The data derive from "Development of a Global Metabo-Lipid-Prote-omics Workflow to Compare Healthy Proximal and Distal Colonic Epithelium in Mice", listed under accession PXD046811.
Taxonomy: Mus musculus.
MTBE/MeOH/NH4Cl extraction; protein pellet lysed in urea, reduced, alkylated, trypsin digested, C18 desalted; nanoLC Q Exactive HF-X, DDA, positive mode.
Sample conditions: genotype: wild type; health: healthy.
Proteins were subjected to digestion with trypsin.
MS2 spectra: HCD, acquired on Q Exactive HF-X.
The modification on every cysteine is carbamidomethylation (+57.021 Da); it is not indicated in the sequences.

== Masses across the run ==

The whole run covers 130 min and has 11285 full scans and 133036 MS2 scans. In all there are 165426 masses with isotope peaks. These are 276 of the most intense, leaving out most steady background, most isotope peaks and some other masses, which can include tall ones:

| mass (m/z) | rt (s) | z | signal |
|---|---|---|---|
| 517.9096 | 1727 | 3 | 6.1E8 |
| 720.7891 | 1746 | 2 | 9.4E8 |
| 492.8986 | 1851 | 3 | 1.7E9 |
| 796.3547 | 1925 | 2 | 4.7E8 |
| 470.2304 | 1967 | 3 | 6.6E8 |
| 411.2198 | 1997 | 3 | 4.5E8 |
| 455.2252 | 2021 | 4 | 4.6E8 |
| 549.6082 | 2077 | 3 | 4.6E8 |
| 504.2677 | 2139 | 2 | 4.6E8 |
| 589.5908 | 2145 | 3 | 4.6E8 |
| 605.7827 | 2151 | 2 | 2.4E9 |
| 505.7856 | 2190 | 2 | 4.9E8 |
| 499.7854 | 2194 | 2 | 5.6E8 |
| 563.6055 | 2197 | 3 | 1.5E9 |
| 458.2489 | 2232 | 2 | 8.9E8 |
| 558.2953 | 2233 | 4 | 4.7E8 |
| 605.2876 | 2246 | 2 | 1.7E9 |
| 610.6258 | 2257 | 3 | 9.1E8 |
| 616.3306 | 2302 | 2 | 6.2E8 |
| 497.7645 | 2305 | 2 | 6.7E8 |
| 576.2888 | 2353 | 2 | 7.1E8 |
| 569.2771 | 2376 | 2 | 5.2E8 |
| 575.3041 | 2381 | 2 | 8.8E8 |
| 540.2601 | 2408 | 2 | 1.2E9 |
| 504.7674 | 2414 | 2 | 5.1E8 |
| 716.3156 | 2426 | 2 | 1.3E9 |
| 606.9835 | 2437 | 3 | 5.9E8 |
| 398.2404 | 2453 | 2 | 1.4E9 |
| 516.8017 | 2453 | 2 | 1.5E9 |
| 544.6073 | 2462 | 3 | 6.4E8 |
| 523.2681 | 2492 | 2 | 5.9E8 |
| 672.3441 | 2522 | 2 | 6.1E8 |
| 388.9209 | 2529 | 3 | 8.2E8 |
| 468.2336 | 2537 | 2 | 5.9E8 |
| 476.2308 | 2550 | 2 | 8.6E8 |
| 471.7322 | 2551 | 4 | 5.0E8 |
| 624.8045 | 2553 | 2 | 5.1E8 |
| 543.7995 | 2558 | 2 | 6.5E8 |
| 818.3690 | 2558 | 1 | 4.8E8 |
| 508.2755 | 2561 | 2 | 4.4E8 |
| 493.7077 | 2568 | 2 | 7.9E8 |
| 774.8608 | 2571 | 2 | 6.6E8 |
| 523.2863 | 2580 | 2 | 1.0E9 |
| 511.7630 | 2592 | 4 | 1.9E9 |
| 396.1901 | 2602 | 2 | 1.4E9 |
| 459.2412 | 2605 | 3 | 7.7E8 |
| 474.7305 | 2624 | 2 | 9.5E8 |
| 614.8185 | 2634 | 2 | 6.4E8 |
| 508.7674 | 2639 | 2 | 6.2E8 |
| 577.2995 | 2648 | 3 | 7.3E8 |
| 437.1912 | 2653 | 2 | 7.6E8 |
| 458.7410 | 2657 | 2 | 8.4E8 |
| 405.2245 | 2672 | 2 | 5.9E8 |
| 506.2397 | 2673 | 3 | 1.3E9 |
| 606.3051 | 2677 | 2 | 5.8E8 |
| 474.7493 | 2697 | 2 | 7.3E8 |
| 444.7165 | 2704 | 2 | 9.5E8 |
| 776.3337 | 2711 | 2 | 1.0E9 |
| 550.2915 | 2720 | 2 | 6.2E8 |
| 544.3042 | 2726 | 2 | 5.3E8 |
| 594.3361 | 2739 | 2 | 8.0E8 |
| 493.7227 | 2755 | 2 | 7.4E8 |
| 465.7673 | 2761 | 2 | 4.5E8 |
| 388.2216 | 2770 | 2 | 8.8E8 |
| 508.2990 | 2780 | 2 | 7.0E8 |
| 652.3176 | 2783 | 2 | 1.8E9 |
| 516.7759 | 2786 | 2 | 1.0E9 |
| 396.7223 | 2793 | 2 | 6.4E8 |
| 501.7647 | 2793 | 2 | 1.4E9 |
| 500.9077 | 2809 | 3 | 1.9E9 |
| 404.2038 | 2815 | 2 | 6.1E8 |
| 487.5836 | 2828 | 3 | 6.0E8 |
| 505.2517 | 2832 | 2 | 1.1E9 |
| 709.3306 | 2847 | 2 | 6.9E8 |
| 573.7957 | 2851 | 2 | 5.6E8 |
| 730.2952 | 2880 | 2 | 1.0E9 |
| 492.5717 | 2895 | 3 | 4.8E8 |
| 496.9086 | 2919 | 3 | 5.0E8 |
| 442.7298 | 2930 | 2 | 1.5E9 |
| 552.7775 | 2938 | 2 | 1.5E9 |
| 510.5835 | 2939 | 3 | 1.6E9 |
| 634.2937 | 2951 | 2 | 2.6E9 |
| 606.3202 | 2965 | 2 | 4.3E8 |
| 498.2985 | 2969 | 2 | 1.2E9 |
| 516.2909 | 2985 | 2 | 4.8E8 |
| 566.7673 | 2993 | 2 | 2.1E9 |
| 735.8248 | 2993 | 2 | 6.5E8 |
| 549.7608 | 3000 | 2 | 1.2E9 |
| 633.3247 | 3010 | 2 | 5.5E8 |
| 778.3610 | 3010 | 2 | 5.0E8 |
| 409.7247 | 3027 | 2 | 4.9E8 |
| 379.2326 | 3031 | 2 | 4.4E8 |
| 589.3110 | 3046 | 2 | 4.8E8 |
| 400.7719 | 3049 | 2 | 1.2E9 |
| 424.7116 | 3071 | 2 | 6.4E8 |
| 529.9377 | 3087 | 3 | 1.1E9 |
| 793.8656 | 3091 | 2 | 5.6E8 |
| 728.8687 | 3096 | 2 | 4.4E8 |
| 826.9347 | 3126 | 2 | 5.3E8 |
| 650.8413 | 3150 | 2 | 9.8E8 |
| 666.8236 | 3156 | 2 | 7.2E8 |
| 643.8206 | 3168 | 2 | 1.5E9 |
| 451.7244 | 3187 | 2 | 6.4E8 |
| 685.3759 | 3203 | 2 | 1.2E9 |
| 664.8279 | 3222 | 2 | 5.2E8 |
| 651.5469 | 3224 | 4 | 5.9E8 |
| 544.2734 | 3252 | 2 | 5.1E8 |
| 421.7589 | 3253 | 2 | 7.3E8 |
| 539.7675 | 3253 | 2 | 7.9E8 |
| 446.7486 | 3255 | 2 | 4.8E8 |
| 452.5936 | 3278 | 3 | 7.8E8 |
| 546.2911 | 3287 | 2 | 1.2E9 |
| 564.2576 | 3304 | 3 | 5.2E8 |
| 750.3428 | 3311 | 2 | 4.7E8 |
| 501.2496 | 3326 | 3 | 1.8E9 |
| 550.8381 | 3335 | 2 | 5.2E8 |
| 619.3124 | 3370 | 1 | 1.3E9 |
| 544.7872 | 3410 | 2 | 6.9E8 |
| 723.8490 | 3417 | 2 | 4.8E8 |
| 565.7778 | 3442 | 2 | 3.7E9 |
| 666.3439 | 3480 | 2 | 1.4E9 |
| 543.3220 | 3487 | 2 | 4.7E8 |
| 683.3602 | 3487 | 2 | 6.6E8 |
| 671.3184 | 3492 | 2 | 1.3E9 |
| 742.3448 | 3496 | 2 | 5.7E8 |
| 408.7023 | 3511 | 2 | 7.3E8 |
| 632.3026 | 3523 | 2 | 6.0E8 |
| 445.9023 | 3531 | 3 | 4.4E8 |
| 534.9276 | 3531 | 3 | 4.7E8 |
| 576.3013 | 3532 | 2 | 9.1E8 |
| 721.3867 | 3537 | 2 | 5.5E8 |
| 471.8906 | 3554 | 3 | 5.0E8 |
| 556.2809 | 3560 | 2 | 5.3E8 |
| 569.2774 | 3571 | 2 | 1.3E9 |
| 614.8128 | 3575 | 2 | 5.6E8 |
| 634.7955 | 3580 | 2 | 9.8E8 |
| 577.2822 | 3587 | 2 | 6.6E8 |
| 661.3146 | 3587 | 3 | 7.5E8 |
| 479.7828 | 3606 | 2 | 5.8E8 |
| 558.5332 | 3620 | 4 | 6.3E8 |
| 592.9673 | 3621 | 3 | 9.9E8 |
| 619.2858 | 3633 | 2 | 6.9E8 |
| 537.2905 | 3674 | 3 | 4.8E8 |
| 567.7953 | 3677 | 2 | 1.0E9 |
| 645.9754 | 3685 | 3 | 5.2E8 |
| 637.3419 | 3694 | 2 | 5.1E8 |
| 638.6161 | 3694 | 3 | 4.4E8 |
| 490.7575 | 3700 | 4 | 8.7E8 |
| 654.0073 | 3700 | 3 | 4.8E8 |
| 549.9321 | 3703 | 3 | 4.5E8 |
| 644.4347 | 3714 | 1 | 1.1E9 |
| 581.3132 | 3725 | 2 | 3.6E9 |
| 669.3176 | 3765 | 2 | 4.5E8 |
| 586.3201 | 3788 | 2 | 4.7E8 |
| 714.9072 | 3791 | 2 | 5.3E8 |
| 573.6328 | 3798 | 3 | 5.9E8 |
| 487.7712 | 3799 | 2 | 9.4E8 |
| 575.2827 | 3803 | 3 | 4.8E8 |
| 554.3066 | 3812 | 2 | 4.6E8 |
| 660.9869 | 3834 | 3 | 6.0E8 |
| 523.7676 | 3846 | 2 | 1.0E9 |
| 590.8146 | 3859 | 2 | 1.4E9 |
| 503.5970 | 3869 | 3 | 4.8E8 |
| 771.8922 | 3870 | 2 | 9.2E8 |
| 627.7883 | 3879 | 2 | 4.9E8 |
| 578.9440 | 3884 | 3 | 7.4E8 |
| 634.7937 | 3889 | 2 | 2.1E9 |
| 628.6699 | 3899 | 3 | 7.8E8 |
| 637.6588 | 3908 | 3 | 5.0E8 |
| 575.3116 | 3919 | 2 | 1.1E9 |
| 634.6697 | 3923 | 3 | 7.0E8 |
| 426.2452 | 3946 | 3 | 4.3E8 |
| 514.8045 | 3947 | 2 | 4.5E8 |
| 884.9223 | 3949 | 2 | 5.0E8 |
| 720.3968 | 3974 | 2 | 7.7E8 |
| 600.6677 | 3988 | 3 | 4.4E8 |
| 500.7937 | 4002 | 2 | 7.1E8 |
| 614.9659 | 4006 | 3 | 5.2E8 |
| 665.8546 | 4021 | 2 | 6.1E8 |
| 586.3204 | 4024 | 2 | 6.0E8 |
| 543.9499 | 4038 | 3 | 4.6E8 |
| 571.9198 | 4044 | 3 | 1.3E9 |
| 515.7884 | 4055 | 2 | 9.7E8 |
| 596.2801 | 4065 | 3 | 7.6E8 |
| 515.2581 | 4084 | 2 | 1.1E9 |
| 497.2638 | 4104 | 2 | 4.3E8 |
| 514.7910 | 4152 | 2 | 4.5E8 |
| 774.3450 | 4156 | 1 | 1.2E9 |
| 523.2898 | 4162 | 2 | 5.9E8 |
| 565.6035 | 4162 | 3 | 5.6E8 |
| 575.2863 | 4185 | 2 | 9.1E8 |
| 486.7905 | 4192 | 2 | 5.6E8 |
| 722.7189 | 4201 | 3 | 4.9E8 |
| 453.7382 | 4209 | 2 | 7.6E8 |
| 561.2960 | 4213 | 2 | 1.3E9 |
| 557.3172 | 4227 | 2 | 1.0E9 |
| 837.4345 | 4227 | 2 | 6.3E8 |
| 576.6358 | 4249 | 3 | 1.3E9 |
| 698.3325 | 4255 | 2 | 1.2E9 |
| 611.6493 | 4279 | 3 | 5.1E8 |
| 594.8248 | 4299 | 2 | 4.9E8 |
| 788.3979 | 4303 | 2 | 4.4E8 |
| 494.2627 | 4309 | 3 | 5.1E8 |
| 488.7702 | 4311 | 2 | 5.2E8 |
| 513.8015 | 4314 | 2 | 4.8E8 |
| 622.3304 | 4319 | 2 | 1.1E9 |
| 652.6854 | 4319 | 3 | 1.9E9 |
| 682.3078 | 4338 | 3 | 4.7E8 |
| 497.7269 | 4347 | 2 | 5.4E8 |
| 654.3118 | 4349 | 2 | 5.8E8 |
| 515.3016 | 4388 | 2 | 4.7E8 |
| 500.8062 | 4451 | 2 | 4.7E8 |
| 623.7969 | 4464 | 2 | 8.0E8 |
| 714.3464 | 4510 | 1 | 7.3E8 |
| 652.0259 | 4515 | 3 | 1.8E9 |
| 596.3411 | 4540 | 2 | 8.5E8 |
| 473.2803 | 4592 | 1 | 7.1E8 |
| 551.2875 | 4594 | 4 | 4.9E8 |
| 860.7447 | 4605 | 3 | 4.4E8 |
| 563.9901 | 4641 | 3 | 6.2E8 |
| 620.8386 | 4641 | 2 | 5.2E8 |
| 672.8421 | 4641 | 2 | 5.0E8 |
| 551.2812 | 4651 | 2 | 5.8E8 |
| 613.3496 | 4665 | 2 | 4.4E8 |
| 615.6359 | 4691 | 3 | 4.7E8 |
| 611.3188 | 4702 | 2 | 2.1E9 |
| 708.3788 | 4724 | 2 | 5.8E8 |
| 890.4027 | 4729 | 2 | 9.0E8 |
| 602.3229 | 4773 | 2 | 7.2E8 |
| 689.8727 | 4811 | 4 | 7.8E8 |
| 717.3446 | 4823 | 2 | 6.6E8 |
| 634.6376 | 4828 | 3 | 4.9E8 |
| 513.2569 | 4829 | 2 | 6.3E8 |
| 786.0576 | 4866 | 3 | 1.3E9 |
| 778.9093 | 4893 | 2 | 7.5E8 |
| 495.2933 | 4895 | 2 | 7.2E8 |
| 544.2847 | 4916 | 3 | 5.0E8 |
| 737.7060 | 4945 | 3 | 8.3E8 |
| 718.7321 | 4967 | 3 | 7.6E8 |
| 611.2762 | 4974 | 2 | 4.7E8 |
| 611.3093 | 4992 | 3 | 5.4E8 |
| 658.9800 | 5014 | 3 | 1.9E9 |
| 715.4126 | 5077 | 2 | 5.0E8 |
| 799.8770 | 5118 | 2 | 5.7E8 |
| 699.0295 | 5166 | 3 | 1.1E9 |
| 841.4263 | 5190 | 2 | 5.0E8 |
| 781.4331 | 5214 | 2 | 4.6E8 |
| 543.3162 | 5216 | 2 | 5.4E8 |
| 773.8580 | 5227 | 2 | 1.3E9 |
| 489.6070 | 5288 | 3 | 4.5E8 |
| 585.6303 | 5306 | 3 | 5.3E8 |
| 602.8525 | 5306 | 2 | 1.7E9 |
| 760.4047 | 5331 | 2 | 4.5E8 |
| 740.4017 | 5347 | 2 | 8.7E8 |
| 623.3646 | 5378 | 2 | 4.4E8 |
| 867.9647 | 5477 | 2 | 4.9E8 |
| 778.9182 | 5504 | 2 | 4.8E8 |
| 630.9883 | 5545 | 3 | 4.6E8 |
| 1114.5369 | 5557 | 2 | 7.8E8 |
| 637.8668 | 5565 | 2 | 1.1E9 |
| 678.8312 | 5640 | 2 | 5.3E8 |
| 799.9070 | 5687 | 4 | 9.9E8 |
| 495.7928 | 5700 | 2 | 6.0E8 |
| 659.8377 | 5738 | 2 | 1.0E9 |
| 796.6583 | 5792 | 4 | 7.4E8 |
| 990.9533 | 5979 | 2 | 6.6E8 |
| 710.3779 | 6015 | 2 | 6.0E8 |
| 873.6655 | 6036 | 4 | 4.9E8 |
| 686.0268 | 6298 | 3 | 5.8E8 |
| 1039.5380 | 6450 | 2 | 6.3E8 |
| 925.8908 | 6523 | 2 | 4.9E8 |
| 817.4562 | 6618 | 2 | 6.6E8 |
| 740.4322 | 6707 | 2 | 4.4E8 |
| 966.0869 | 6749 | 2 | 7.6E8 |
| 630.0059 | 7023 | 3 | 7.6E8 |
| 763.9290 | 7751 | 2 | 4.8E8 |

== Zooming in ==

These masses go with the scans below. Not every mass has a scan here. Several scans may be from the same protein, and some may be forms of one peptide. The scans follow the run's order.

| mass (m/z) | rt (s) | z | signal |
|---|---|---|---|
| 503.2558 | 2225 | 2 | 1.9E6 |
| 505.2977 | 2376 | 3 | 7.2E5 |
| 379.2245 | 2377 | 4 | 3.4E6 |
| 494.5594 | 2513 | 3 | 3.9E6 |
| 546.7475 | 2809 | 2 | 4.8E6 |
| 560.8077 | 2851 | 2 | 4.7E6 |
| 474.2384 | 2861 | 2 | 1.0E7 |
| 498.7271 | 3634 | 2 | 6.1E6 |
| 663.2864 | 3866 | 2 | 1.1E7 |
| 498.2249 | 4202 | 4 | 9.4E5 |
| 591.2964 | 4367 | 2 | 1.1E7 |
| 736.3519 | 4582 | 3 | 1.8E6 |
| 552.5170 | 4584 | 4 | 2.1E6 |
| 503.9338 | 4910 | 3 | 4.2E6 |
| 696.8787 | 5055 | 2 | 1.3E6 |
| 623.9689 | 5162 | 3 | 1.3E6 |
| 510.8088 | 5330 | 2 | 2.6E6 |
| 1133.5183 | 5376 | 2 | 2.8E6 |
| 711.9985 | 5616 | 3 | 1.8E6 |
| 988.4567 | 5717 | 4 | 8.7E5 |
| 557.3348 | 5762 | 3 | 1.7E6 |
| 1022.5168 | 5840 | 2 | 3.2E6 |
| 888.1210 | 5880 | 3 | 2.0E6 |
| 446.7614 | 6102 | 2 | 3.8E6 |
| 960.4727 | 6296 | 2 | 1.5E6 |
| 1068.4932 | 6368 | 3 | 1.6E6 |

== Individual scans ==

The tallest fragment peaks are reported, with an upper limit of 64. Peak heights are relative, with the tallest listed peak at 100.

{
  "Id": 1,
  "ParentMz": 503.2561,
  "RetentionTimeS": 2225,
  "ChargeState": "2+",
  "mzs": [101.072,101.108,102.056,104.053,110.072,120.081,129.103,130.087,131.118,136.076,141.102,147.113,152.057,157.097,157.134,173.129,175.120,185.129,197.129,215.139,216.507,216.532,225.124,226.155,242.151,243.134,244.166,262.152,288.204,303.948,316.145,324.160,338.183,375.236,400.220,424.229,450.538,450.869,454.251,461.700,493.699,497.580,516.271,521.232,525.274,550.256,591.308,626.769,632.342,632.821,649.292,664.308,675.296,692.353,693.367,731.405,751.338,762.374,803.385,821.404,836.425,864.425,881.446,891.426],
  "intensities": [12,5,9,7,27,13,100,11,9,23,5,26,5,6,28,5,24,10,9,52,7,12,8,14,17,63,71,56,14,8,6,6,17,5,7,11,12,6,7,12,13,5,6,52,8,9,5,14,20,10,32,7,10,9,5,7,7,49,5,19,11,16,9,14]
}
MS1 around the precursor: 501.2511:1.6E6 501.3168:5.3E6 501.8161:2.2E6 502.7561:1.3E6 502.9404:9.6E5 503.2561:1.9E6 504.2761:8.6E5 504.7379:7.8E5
Ions assigned: 101.072 imm. Q, 102.056 imm. E, 104.053 imm. M, 175.120 y1, 215.139 a2, 225.124 b2-H2O, 243.134 b2, 288.204 y2, 375.236 y3, 632.342 y5
Call: LEMEQSLR (fairly confident)

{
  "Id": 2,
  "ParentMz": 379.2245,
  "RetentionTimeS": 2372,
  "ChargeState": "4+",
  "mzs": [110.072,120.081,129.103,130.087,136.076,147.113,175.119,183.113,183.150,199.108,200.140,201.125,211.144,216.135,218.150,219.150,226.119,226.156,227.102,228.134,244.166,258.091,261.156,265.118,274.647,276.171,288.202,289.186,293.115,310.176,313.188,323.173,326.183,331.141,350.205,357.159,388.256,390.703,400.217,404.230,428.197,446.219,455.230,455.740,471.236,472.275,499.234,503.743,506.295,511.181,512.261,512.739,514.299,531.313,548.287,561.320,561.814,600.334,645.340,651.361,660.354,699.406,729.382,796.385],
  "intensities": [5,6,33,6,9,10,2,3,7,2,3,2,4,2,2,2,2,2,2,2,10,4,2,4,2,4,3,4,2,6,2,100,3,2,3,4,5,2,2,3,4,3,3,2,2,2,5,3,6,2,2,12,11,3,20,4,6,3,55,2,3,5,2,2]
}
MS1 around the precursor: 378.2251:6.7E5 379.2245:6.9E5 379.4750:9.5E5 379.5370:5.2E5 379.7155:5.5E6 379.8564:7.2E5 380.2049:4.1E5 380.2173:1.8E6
Ions assigned: 120.081 imm. F, 129.103 y1-H2O, 130.087 y1-NH3, 147.113 y1, 219.150 a2, 261.156 y2, 350.205 y6^2, 472.275 y12^3, 506.295 y9^2, 561.320 y10-H2O^2, 561.814 y10-NH3^2, 699.406 y6
Call: VFKQPSKPEIVNK (fairly confident)
Probable second peptide in the scan: LPCVAAK, 2+, precursor 379.72. Ions: 211.144 b2, 218.150 y2, 289.186 y3, 388.256 y4, 548.287 y5, 645.340 y6

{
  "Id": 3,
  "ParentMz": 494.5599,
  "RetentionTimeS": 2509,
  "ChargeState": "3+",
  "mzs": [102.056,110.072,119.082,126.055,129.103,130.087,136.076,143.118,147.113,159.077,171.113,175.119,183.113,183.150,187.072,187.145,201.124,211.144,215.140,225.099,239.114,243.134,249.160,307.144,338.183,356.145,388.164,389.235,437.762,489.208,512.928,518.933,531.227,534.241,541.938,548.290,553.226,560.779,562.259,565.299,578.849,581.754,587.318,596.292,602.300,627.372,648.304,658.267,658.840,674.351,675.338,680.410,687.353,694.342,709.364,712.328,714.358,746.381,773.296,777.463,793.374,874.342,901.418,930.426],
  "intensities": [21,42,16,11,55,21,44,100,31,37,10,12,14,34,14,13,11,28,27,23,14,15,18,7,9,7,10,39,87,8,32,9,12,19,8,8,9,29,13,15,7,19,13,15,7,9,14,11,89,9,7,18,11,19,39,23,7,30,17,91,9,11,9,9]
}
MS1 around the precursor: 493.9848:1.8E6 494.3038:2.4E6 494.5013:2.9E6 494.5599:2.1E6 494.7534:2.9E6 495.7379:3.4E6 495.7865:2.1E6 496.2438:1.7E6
Ions assigned: 110.072 imm. H, 129.103 y1-H2O, 130.087 y1-NH3, 147.113 y1, 159.077 a2, 187.072 b2, 534.241 y9^2, 553.226 b10^2, 648.304 y11^2, 793.374 y7, 930.426 y8
Call: DADLHHAACNMVK (fairly confident)

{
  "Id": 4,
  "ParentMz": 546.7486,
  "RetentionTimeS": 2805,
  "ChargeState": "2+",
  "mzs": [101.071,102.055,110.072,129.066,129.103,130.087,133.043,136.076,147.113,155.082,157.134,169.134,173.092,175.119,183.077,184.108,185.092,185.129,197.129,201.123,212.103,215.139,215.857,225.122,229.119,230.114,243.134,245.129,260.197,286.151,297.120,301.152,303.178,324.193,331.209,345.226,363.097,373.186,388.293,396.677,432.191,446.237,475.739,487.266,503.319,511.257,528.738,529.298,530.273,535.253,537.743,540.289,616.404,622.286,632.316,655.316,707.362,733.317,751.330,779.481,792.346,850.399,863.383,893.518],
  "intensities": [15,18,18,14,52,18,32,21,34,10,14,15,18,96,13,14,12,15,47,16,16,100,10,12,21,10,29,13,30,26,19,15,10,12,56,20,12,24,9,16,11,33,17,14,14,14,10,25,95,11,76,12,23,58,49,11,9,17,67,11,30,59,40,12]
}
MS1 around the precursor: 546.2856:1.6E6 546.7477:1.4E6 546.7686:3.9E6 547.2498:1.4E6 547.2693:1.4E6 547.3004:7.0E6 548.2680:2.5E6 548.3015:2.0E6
Ions assigned: 101.071 a1, 133.043 imm. C(cam), 175.119 y1, 212.103 b2-H2O, 230.114 b2, 301.152 b3, 331.209 y3, 396.677 y6^2, 432.191 y7^2, 446.237 y4, 537.743 p-H2O^2, 632.316 y5, 792.346 y6, 863.383 y7
Call: QTACWDGVR (confident)

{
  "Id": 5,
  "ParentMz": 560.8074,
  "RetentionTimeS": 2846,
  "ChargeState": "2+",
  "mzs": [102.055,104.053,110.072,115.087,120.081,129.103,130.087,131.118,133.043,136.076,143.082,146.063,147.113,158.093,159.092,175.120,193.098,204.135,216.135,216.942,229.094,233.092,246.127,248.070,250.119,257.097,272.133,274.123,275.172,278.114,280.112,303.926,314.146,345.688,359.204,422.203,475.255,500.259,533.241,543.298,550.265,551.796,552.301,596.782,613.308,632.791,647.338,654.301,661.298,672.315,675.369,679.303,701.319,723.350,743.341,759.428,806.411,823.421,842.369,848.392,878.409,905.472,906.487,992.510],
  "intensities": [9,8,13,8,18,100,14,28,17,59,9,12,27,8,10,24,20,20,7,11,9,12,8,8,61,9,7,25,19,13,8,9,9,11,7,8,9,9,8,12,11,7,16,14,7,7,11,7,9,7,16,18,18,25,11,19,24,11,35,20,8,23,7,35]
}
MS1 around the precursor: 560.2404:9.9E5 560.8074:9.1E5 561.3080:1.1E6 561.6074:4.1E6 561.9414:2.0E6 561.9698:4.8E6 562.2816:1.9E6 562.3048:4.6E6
Ions assigned: 102.055 imm. E, 104.053 imm. M, 129.103 y1-H2O, 130.087 y1-NH3, 147.113 y1, 204.135 y2, 216.135 b2, 275.172 y3, 359.204 b7^2, 475.255 y5, 551.796 p-H2O^2, 675.369 y7, 806.411 y8, 905.472 y9, 992.510 y10
Call: KSVMSLAEAGK (confident)

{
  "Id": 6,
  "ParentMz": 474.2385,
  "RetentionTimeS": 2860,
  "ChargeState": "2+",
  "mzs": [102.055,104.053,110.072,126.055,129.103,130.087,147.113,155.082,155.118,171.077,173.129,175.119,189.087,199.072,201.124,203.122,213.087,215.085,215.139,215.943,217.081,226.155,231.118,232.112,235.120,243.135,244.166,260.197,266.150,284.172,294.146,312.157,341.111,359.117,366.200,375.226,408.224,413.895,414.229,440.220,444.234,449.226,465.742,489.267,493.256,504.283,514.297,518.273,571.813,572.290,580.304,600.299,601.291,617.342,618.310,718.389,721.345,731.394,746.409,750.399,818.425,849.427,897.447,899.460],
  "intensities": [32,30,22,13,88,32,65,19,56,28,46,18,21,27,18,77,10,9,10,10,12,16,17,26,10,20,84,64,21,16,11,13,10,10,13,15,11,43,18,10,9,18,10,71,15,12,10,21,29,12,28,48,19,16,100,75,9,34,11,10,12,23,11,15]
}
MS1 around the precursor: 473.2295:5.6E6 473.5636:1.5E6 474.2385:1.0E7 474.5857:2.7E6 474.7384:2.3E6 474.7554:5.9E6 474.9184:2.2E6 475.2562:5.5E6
Ions assigned: 102.055 a1, 129.103 y1-H2O, 130.087 y1-NH3, 147.113 y1, 189.087 a2, 199.072 b2-H2O, 217.081 b2, 260.197 y2, 312.157 b3-H2O, 366.200 y6^2, 375.226 y3, 489.267 y4, 600.299 y5-H2O, 618.310 y5, 731.394 y6, 818.425 y7
Call: ESLENDLK (confident)

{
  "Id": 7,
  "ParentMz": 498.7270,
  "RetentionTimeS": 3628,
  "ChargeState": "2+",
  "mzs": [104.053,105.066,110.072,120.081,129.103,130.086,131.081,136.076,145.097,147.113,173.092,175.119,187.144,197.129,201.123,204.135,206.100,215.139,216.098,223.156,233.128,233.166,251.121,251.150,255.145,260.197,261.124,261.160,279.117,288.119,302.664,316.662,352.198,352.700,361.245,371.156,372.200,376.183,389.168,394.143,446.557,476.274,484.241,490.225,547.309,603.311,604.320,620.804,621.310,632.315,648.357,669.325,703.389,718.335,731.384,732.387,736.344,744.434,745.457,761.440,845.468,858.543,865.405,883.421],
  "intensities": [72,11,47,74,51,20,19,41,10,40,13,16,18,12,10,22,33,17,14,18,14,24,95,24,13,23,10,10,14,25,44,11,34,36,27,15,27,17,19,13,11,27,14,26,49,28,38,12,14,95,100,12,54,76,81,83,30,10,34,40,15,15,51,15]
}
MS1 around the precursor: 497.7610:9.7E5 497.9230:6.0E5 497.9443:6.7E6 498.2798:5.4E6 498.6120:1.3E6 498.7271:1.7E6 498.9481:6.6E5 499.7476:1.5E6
Ions assigned: 104.053 imm. M, 120.081 imm. F, 129.103 y1-H2O, 130.086 y1-NH3, 147.113 y1, 204.135 y2, 251.121 a2, 279.117 b2, 376.183 y4, 394.143 b3, 490.225 y5, 603.311 y6, 718.335 y7, 865.405 y8
Call: MFDLNGDGK (confident)
Probable second peptide in the scan: SQRPYVLTADTLK, 3+, precursor 497.94. Ions: 216.098 b2, 260.197 y2, 361.245 y3, 372.200 b3, 476.274 y4, 547.309 y5, 632.315 b5, 648.357 y6, 731.384 b6, 761.440 y7

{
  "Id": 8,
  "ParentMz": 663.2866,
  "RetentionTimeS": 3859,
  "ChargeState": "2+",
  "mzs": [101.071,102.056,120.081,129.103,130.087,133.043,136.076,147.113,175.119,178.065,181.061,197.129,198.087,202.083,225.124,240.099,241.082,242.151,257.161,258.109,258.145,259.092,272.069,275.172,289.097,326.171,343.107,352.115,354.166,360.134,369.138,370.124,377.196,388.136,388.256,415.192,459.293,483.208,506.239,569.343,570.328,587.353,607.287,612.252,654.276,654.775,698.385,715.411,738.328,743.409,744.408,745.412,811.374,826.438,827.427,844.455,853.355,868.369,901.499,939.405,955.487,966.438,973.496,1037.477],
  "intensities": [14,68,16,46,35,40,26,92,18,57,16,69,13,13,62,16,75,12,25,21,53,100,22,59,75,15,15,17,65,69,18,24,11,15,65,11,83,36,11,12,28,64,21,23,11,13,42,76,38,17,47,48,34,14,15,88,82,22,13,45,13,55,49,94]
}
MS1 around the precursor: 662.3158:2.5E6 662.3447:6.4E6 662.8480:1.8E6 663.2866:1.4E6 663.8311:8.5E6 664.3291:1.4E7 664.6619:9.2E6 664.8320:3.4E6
Ions assigned: 101.071 imm. Q, 102.056 imm. E, 133.043 a1, 175.119 y1, 272.069 b2-NH3, 289.097 b2, 343.107 b3-NH3, 360.134 b3, 377.196 y3, 506.239 y4, 607.287 y5, 654.276 p-H2O^2, 654.775 p-NH3^2, 738.328 y6, 853.355 y7, 966.438 y8, 1037.477 y9
Call: CQALDMTEMAR (confident)

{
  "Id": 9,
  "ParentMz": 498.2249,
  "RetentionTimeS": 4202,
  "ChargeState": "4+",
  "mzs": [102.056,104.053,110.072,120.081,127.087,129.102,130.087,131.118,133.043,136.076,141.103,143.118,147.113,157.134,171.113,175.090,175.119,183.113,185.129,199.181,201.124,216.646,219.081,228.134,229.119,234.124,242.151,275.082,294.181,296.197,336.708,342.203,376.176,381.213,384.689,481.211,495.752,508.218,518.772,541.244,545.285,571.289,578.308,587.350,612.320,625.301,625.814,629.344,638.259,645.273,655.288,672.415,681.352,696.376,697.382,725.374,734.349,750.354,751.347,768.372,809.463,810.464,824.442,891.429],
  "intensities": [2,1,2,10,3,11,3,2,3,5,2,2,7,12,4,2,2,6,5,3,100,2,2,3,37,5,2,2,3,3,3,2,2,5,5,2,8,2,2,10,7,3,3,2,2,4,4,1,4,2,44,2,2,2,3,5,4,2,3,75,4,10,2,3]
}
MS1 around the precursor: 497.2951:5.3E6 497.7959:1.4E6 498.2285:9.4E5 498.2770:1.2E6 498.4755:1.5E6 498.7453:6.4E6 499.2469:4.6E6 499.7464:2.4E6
Ions assigned: 102.056 imm. E, 104.053 imm. M, 110.072 imm. H, 120.081 imm. F, 129.102 y1-H2O, 130.087 y1-NH3, 133.043 imm. C(cam), 136.076 imm. Y, 147.113 y1, 175.090 a2, 508.218 y4, 645.273 y5
Call: AMKLEDEAFFYHSNCK (tentative)
Probable second peptide in the scan: DLLNCSFK, 2+, precursor 498.75. Ions: 229.119 b2, 294.181 y2, 342.203 b3, 381.213 y3, 541.244 y4, 655.288 y5, 768.372 y6

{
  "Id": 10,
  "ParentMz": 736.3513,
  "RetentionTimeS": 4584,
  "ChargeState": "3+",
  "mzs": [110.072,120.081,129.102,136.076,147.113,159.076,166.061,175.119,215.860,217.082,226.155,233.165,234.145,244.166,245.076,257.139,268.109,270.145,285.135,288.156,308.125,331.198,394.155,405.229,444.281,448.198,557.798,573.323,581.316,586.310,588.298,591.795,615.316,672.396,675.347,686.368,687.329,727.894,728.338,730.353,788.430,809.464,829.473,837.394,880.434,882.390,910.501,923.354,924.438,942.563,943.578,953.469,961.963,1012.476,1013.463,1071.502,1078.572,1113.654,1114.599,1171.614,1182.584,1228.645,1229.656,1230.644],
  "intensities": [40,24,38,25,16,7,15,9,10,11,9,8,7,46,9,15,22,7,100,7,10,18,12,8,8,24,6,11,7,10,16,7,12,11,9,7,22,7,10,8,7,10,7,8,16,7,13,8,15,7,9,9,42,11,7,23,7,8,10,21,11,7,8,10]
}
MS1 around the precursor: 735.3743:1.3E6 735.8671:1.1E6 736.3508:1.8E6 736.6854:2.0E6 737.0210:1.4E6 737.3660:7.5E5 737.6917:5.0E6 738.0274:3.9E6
Ions assigned: 110.072 imm. H, 120.081 imm. F, 129.102 y1-H2O, 136.076 imm. Y, 147.113 y1, 217.082 internal SE, 226.155 y2-H2O, 244.166 y2, 245.076 internal ED, 257.139 a2, 285.135 b2, 308.125 internal YGS, 331.198 y3, 405.229 y7^2, 444.281 y4, 448.198 b3, 557.798 y10^2, 573.323 y5, 586.310 y11^2, 672.396 y6, 686.368 y13^2, 687.329 y19^3, 730.353 p-H2O^3, 880.434 y17^2, 882.390 b16^2, 910.501 y8, 923.354 b8, 961.963 y18^2, 1114.599 y10, 1171.614 y11
Call: FHYGSEDSLGGFTHVEISPK (confident)

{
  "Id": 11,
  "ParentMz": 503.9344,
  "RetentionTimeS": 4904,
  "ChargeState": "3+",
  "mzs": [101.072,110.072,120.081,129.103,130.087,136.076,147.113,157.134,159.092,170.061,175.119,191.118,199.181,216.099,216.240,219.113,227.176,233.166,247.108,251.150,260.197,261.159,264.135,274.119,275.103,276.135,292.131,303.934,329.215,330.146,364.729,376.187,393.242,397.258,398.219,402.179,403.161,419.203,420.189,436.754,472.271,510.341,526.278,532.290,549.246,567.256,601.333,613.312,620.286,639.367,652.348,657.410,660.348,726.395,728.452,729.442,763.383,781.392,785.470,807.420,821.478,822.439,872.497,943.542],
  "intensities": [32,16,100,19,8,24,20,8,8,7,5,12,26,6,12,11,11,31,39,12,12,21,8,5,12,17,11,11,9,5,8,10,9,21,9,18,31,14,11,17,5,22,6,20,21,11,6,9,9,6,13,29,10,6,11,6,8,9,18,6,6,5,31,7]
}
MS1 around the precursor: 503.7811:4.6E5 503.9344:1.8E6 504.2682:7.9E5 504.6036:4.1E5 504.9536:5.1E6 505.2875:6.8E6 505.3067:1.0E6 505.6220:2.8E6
Ions assigned: 101.072 a1, 110.072 imm. H, 120.081 imm. F, 129.103 y1-H2O, 130.087 y1-NH3, 136.076 imm. Y, 147.113 y1, 191.118 internal FA-CO, 216.099 internal ASG, 219.113 internal FA, 233.166 internal FL-CO, 251.150 internal LH, 260.197 y2, 261.159 internal FL, 264.135 a2, 274.119 b2-H2O, 275.103 b2-NH3, 276.135 internal QF, 292.131 b2, 364.729 y6^2, 393.242 y7^2, 397.258 y3, 398.219 internal FLH, 402.179 b3-H2O, 403.161 b3-NH3, 420.189 b3, 436.754 y8^2, 472.271 y9^2, 510.341 y4, 549.246 b4-H2O, 567.256 b4, 601.333 y11-NH3^2, 620.286 b5-H2O, 657.410 y5, 728.452 y6, 785.470 y7, 872.497 y8, 943.542 y9
Call: QYQFASGAFLHIK (confident)

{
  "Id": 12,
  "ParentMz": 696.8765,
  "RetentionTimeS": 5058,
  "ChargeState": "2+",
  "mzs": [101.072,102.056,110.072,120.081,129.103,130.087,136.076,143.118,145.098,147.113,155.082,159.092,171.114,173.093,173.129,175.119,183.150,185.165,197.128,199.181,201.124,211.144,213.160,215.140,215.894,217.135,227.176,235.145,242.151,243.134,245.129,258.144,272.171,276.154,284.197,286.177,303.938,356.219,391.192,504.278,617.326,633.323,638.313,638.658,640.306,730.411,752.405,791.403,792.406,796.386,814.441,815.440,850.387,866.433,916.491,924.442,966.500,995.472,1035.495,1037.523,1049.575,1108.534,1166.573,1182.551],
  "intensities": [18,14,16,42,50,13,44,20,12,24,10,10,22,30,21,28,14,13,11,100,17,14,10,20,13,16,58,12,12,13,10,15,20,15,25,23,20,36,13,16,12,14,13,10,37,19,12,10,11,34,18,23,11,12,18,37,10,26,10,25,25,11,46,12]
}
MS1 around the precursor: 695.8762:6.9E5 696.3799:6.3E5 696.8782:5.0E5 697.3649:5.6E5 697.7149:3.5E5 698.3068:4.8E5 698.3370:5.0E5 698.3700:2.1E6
Ions assigned: 101.072 imm. Q, 102.056 imm. E, 136.076 imm. Y, 175.119 y1, 199.181 a2, 227.176 b2, 356.219 b3, 391.192 y3, 504.278 y4, 633.323 y5, 796.386 y6, 924.442 y7, 1037.523 y8, 1166.573 y9
Call: LIEIQYELTDR (confident)

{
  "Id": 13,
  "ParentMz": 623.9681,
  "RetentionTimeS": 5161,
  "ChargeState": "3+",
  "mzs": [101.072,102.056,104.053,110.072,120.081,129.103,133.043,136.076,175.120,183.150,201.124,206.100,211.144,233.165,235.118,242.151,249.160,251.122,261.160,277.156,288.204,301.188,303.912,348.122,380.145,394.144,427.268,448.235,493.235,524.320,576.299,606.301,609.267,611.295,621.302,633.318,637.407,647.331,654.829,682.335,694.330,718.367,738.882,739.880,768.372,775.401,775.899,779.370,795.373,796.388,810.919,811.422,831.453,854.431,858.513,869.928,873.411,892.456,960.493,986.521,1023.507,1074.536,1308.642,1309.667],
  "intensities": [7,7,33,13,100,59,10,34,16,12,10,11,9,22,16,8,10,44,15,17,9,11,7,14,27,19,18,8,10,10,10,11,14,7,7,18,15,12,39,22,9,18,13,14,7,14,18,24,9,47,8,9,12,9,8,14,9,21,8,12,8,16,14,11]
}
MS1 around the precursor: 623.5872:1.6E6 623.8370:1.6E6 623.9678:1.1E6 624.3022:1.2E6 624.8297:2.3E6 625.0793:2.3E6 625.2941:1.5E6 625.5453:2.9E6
Ions assigned: 102.056 imm. E, 104.053 imm. M, 120.081 imm. F, 175.120 y1, 251.122 a2, 348.122 internal SEM, 394.144 b3, 609.267 y5, 682.335 y13^2, 738.882 y14^2, 779.370 y7, 796.388 y15^2, 869.928 y16^2, 892.456 y8
Call: MFDLNGDGKLGLSEMSR (confident)

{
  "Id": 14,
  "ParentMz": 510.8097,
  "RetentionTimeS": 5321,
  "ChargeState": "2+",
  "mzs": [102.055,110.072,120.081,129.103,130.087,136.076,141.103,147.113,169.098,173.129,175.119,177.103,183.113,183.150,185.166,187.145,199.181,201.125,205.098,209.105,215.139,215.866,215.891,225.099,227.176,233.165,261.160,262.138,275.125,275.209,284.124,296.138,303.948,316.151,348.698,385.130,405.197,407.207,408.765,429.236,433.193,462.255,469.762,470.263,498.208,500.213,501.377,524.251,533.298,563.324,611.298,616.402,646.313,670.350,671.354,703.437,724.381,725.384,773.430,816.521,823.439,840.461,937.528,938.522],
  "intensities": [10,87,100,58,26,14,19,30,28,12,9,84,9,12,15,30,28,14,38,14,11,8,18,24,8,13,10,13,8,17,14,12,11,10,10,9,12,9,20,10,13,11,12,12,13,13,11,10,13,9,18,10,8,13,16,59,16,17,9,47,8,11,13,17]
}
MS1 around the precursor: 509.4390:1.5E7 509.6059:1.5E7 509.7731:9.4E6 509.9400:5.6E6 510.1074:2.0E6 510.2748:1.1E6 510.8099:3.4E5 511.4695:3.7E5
Ions assigned: 120.081 imm. F, 129.103 y1-H2O, 130.087 y1-NH3, 147.113 y1, 177.103 a2, 205.098 b2, 275.209 y2, 316.151 internal LSD, 408.765 y7^2, 429.236 internal LSDL, 501.377 y4, 616.402 y5, 703.437 y6, 816.521 y7
Call: GFLSDLLKK (confident)
Probable second peptide in the scan: LLSHCLLVTLASHHPADFTPAVHASLDK, 6+, precursor 509.27. Ions: 227.176 b2, 262.138 y2, 462.255 y4, 533.298 y5, 611.298 b5, 670.350 y6, 724.381 b6, 840.461 y8

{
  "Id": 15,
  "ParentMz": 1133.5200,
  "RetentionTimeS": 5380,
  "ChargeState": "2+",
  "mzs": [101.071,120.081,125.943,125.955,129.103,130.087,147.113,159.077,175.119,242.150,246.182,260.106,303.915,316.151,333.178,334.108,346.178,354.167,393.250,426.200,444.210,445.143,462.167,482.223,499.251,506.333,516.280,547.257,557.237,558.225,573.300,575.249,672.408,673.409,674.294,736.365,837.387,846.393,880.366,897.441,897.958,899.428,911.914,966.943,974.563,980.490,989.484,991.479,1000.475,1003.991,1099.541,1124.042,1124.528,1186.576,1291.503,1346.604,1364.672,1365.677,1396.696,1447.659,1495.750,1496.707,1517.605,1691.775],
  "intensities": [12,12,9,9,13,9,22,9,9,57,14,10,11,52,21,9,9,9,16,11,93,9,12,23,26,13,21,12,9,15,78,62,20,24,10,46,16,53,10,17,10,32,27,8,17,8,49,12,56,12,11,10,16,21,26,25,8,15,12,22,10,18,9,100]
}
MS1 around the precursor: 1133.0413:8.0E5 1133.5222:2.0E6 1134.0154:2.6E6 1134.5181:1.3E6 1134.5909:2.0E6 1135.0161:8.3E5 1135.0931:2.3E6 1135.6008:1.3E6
Ions assigned: 101.071 imm. Q, 120.081 imm. F, 129.103 y1-H2O, 130.087 y1-NH3, 147.113 y1, 242.150 internal IQ, 260.106 internal QM, 316.151 b3, 346.178 internal PFT, 426.200 b4-H2O, 444.210 b4, 499.251 y5-NH3, 516.280 y5, 547.257 a5, 557.237 b5-H2O, 558.225 b5-NH3, 573.300 y6, 575.249 b5, 736.365 y7, 837.387 y15-H2O^2, 846.393 y15^2, 899.428 y8, 911.914 y16^2, 966.943 y17-H2O^2, 1000.475 y9, 1099.541 y10, 1186.576 y11, 1346.604 y12, 1447.659 y13, 1691.775 y15
Call: SDIQMPFTCSVTYYGPSGQK (fairly confident)

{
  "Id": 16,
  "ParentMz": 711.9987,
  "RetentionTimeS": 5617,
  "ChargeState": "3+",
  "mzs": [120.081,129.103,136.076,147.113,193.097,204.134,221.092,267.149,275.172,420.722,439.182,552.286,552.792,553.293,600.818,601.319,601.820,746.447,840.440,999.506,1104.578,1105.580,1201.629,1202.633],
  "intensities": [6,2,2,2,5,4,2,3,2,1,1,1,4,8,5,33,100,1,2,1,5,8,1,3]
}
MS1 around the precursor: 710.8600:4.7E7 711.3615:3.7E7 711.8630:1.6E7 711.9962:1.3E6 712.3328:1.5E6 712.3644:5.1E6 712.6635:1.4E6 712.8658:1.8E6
Ions assigned: 120.081 imm. F, 129.103 y1-H2O, 136.076 imm. Y, 147.113 y1, 267.149 a2, 746.447 y6
Call: FFDSACTMGAYHPLLFEK (tentative)

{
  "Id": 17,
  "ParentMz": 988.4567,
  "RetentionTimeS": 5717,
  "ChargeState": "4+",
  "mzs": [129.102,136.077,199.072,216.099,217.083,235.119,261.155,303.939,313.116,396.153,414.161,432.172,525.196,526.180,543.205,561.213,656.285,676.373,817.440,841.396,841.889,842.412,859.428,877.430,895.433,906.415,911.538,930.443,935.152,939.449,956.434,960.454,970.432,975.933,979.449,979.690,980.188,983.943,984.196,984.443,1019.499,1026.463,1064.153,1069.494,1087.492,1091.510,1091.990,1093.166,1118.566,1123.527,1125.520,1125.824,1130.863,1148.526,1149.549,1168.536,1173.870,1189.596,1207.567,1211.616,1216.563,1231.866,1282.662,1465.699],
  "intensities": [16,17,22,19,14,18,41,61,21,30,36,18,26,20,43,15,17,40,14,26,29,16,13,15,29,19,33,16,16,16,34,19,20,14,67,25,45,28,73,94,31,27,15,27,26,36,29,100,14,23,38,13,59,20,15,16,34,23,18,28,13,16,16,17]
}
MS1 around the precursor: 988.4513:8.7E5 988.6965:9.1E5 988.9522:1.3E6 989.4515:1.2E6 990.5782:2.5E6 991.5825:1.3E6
Ions assigned: 129.102 y1-H2O, 136.077 imm. Y, 199.072 b2-H2O, 216.099 internal NT, 217.083 b2, 261.155 y2, 313.116 b3-H2O, 414.161 b4-H2O, 432.172 b4, 543.205 b5-H2O, 561.213 b5, 656.285 b6-H2O, 841.396 y13^2, 960.454 y7, 983.943 p-H2O^4, 984.196 p-NH3^4, 984.443 p-NH3^4 isotope, 1026.463 y25^3, 1069.494 y26^3, 1091.510 y18^2, 1093.166 y27^3, 1123.527 y8, 1125.824 b29^3, 1130.863 y28^3, 1173.870 y29^3, 1207.567 y30^3, 1216.563 y20^2
Call: ESNTELAEDCEIKHLGQSLDCNANVYMRPWENK (fairly confident)

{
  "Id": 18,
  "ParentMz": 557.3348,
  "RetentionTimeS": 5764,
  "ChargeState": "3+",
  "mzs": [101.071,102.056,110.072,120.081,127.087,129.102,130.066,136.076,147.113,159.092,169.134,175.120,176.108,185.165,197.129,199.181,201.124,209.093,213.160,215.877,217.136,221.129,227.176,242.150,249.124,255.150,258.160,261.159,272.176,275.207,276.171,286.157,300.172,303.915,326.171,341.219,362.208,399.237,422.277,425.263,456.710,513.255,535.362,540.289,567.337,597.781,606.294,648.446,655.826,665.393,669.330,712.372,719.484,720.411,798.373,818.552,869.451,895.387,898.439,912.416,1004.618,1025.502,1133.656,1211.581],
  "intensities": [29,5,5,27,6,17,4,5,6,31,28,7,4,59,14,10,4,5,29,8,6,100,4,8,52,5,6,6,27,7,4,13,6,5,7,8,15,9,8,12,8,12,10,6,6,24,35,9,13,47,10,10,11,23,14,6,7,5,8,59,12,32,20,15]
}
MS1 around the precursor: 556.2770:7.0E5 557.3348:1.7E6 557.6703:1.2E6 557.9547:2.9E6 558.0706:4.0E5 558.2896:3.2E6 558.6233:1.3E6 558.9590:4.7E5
Ions assigned: 101.071 imm. Q, 102.056 imm. E, 120.081 imm. F, 129.102 y1-H2O, 147.113 y1, 185.165 a2, 213.160 b2, 275.207 y2, 326.171 internal PVE, 341.219 b3, 422.277 y3, 535.362 y4, 567.337 y10^2, 648.446 y5, 665.393 y12^2, 719.484 y6, 720.411 y13-H2O^2, 818.552 y7, 1004.618 y9, 1133.656 y10
Call: VLQPVEGEVAILFKK (confident)
Probable second peptide in the scan: TFLVWINEEDHLR, 3+, precursor 557.95. Ions: 175.120 y1, 249.124 b2, 362.208 b3, 425.263 y3, 540.289 y4, 669.330 y5, 798.373 y6, 912.416 y7, 1025.502 y8, 1211.581 y9

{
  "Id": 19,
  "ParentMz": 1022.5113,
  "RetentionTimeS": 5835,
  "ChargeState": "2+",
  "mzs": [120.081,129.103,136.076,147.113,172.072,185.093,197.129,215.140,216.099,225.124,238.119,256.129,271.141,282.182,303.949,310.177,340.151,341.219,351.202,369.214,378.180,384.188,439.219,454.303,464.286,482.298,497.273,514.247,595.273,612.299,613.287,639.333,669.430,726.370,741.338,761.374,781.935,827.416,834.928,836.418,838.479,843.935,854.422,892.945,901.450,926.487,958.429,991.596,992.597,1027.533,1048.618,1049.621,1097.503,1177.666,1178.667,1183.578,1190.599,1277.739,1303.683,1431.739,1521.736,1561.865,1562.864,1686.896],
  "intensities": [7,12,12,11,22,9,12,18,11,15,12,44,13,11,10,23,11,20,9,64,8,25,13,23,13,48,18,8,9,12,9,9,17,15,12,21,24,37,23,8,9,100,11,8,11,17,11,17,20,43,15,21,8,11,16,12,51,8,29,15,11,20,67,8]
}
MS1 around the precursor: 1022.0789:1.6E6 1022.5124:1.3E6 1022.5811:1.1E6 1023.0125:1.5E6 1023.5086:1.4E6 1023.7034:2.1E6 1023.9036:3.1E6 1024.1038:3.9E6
Ions assigned: 129.103 y1-H2O, 136.076 imm. Y, 147.113 y1, 215.140 a2, 225.124 b2-H2O, 310.177 y2, 340.151 b3-H2O, 384.188 internal PGTQ, 439.219 y3, 497.273 internal PGTQL, 595.273 b6-H2O, 613.287 b6, 639.333 y5, 726.370 y6, 741.338 b7, 827.416 y7, 834.928 y15-H2O^2, 836.418 b8-H2O, 843.935 y15^2, 854.422 b8, 901.450 y16^2, 926.487 y8, 1027.533 y9, 1190.599 y10, 1303.683 y11, 1431.739 y12
Call: EIDPGTQLYTVTSSLEYK (confident)
Probable second peptide in the scan: SPALLPSTVEGPPGAPLLQAK, 2+, precursor 1022.08. Ions: 185.093 b2, 256.129 b3, 369.214 b4, 482.298 b5, 669.430 y6, 991.596 y10, 1048.618 y11, 1177.666 y12, 1561.865 y16

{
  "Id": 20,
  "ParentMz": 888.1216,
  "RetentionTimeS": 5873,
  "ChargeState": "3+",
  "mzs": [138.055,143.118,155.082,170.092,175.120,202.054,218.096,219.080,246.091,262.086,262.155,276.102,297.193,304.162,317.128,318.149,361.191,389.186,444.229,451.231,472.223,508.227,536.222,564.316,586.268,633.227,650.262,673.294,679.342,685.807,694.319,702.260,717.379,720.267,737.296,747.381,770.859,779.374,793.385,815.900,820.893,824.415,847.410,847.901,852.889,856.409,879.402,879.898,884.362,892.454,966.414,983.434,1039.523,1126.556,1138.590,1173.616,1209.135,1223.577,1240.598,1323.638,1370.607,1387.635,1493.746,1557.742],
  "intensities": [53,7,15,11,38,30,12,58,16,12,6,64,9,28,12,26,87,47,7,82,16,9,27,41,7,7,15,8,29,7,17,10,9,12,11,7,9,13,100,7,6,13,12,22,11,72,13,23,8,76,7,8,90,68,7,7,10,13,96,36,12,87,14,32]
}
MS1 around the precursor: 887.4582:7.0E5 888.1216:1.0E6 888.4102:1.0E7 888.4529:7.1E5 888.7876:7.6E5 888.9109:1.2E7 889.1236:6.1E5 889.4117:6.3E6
Ions assigned: 218.096 a2, 246.091 b2, 317.128 b3, 717.379 y7, 1173.616 y22^2, 1209.135 y23^2
Call: NMAASTTITVHYLDLSLNPSGEVTK (doubtful)

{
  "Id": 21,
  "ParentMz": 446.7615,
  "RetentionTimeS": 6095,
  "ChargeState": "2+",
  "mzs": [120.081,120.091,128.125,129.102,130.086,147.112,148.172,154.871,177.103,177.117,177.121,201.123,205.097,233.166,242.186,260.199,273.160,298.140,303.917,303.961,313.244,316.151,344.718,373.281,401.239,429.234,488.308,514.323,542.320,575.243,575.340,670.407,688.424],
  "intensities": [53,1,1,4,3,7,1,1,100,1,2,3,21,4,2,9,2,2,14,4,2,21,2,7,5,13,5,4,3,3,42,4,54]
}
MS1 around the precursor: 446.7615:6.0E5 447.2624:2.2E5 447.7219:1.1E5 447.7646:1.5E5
Against scan 14, the neutral mass is about 128.10 Da lighter. Shared peaks include that scan's b2 and y1. Shifted by that mass, divided by the ion's charge: scan 14's y4 to 373.281 (y3 here), y5 to 488.308 (y4 here), y6 to 575.340 (y5 here), y7 to 688.424 (y6 here), y7^2 to 344.718 (y6^2 here).
Ions assigned: 120.081 imm. F, 129.102 y1-H2O, 130.086 y1-NH3, 147.112 y1, 177.103 a2, 201.123 internal LS, 205.097 b2, 242.186 y2-H2O, 260.199 y2, 298.140 internal LSD-H2O, 316.151 internal LSD, 344.718 y6^2, 373.281 y3, 429.234 internal LSDL, 488.308 y4, 575.340 y5, 688.424 y6
Call: GFLSDLLK (confident)

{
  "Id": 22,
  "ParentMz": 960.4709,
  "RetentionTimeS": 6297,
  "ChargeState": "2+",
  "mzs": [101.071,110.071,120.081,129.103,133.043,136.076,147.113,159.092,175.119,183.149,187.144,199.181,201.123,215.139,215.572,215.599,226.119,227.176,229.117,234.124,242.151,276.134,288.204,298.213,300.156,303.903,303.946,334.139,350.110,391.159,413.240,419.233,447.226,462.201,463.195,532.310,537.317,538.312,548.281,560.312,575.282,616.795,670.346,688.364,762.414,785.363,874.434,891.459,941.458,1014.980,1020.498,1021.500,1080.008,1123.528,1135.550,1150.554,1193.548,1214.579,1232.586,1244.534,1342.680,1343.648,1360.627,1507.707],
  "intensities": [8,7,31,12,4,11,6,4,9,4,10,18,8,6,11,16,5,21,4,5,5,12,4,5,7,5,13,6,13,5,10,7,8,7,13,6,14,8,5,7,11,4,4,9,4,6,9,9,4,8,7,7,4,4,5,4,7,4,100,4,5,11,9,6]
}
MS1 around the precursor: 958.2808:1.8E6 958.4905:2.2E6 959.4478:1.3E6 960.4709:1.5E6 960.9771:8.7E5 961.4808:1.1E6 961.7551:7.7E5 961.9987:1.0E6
Ions assigned: 101.071 imm. Q, 120.081 imm. F, 175.119 y1, 199.181 a2, 226.119 internal QP, 227.176 b2, 276.134 internal FQ, 288.204 y2, 298.213 b3, 300.156 internal LAD, 334.139 internal ADF, 391.159 internal DFQ, 413.240 b4, 447.226 internal LADF, 462.201 internal ADFQ, 532.310 a5, 560.312 b5, 616.795 y10^2, 670.346 b6-H2O, 688.364 b6, 762.414 y6, 874.434 y7-NH3, 891.459 y7, 1020.498 y8, 1021.500 y8 isotope, 1214.579 y10-H2O, 1232.586 y10, 1360.627 y11, 1507.707 y12
Call: ILADFQPDEEMTEILR (fairly confident)

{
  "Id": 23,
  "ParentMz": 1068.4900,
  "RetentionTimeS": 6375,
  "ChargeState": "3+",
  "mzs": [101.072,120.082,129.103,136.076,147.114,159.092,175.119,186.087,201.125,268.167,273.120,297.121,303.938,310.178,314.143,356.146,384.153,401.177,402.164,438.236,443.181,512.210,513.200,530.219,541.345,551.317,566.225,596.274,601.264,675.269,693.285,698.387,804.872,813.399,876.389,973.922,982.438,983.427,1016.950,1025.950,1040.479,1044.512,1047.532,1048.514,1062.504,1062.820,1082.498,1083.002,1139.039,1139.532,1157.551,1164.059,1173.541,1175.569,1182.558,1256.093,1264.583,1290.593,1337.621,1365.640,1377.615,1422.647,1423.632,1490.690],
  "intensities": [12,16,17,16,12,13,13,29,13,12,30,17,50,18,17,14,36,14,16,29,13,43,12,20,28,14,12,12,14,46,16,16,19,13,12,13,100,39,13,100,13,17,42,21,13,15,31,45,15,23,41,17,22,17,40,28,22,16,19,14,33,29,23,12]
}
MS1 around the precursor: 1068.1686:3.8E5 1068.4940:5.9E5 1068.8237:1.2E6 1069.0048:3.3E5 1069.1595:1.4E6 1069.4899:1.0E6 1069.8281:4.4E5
Ions assigned: 101.072 imm. Q, 120.082 imm. F, 129.103 y1-H2O, 136.076 imm. Y, 147.114 y1, 159.092 imm. W, 186.087 internal GQ, 201.125 internal SI, 273.120 internal SGQ, 310.178 y2, 356.146 internal PEE, 384.153 b4-H2O, 401.177 internal SGQQ, 402.164 b4, 438.236 y4, 443.181 internal SPEE, 512.210 b5-H2O, 513.200 b5-NH3, 530.219 b5, 551.317 y5, 675.269 b6-H2O, 693.285 b6, 698.387 y6, 804.872 y14^2, 973.922 y17-NH3^2, 982.438 y17^2, 1016.950 y18-H2O^2, 1025.950 y18^2, 1040.479 b9, 1047.532 y9, 1062.820 p-NH3^3, 1082.498 y19^2, 1083.002 y19^2 isotope, 1139.039 y20^2, 1139.532 y20^2 isotope, 1173.541 y21-H2O^2, 1182.558 y21^2, 1256.093 y22^2, 1264.583 y11, 1337.621 b12, 1365.640 y12, 1422.647 y13
Call: ESGQQYFSIISPEEWGTGCPHDFLGAYK (confident)

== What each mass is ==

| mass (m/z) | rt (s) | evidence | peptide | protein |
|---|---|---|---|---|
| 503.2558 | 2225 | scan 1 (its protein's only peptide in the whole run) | LEMEQSLR | Krt9 (or a close relative), a contaminant (rests on one peptide) |
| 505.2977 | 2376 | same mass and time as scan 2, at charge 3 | VFKQPSKPEIVNK | Alcam |
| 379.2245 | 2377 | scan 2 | VFKQPSKPEIVNK | Alcam |
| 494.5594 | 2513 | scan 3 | DADLHHAACNMVK | Uncharacterized protein C1orf50 homolog (Q5EBG8) |
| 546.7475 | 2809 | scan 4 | QTACWDGVR | Thyn1 |
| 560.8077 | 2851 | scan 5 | KSVMSLAEAGK | Calb2 |
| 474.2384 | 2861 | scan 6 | ESLENDLK | Pdcd6ip |
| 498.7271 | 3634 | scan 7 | MFDLNGDGK | Calb2 |
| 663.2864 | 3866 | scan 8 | CQALDMTEMAR | Kng1 |
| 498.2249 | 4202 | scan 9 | AMKLEDEAFFYHSNCK (uncertain) | Thyn1, if the peptide is right |
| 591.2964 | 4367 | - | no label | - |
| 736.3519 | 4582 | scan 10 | FHYGSEDSLGGFTHVEISPK | Acp5 |
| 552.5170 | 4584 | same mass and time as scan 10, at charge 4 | FHYGSEDSLGGFTHVEISPK | Acp5 |
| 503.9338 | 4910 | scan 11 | QYQFASGAFLHIK | Pdcd6ip |
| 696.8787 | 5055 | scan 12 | LIEIQYELTDR | Git2 |
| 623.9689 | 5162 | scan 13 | MFDLNGDGKLGLSEMSR | Calb2 |
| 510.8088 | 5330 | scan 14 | GFLSDLLKK | Calb2 |
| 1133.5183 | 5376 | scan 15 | SDIQMPFTCSVTYYGPSGQK | Alcam |
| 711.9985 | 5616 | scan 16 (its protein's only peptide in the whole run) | FFDSACTMGAYHPLLFEK (uncertain) | St6gal1, if the peptide is right (rests on one peptide) |
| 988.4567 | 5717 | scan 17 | ESNTELAEDCEIKHLGQSLDCNANVYMRPWENK | Kng1 |
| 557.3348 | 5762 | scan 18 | VLQPVEGEVAILFKK | Alcam |
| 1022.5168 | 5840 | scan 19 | EIDPGTQLYTVTSSLEYK | Alcam |
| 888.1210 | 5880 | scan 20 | NMAASTTITVHYLDLSLNPSGEVTK (only a guess) | Alcam, if the peptide is right |
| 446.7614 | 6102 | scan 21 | GFLSDLLK | Calb2 |
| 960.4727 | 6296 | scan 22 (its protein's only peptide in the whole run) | ILADFQPDEEMTEILR | Bcar3 (rests on one peptide) |
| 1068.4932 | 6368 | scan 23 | ESGQQYFSIISPEEWGTGCPHDFLGAYK | Uncharacterized protein C1orf50 homolog (Q5EBG8) |

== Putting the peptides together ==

- Scans 2, 15, 18 and 19: 4 peptides of CD166 antigen (Alcam, Q61490). These scans cover residues 130-142, 176-208 and 212-231 of its 583 residues. Scan 20 may belong here too.
- Scans 3 and 23: 2 peptides of Uncharacterized protein C1orf50 homolog (Q5EBG8). These scans cover residues 102-114 and 126-153 of its 199 residues.
- Scans 5, 7, 13, 14 and 21: 5 peptides of Calretinin (Calb2, Q08331). These scans cover residues 134-142, 162-178 and 245-255 of its 271 residues.
- Scans 6 and 11: 2 peptides of Programmed cell death 6-interacting protein (Pdcd6ip, Q9WU78). These scans cover residues 152-164 and 567-574 of its 869 residues.
- Scans 8 and 17: 2 peptides of Kininogen-1 (Kng1, O08677). These scans cover residues 330-362 and 369-379 of its 661 residues.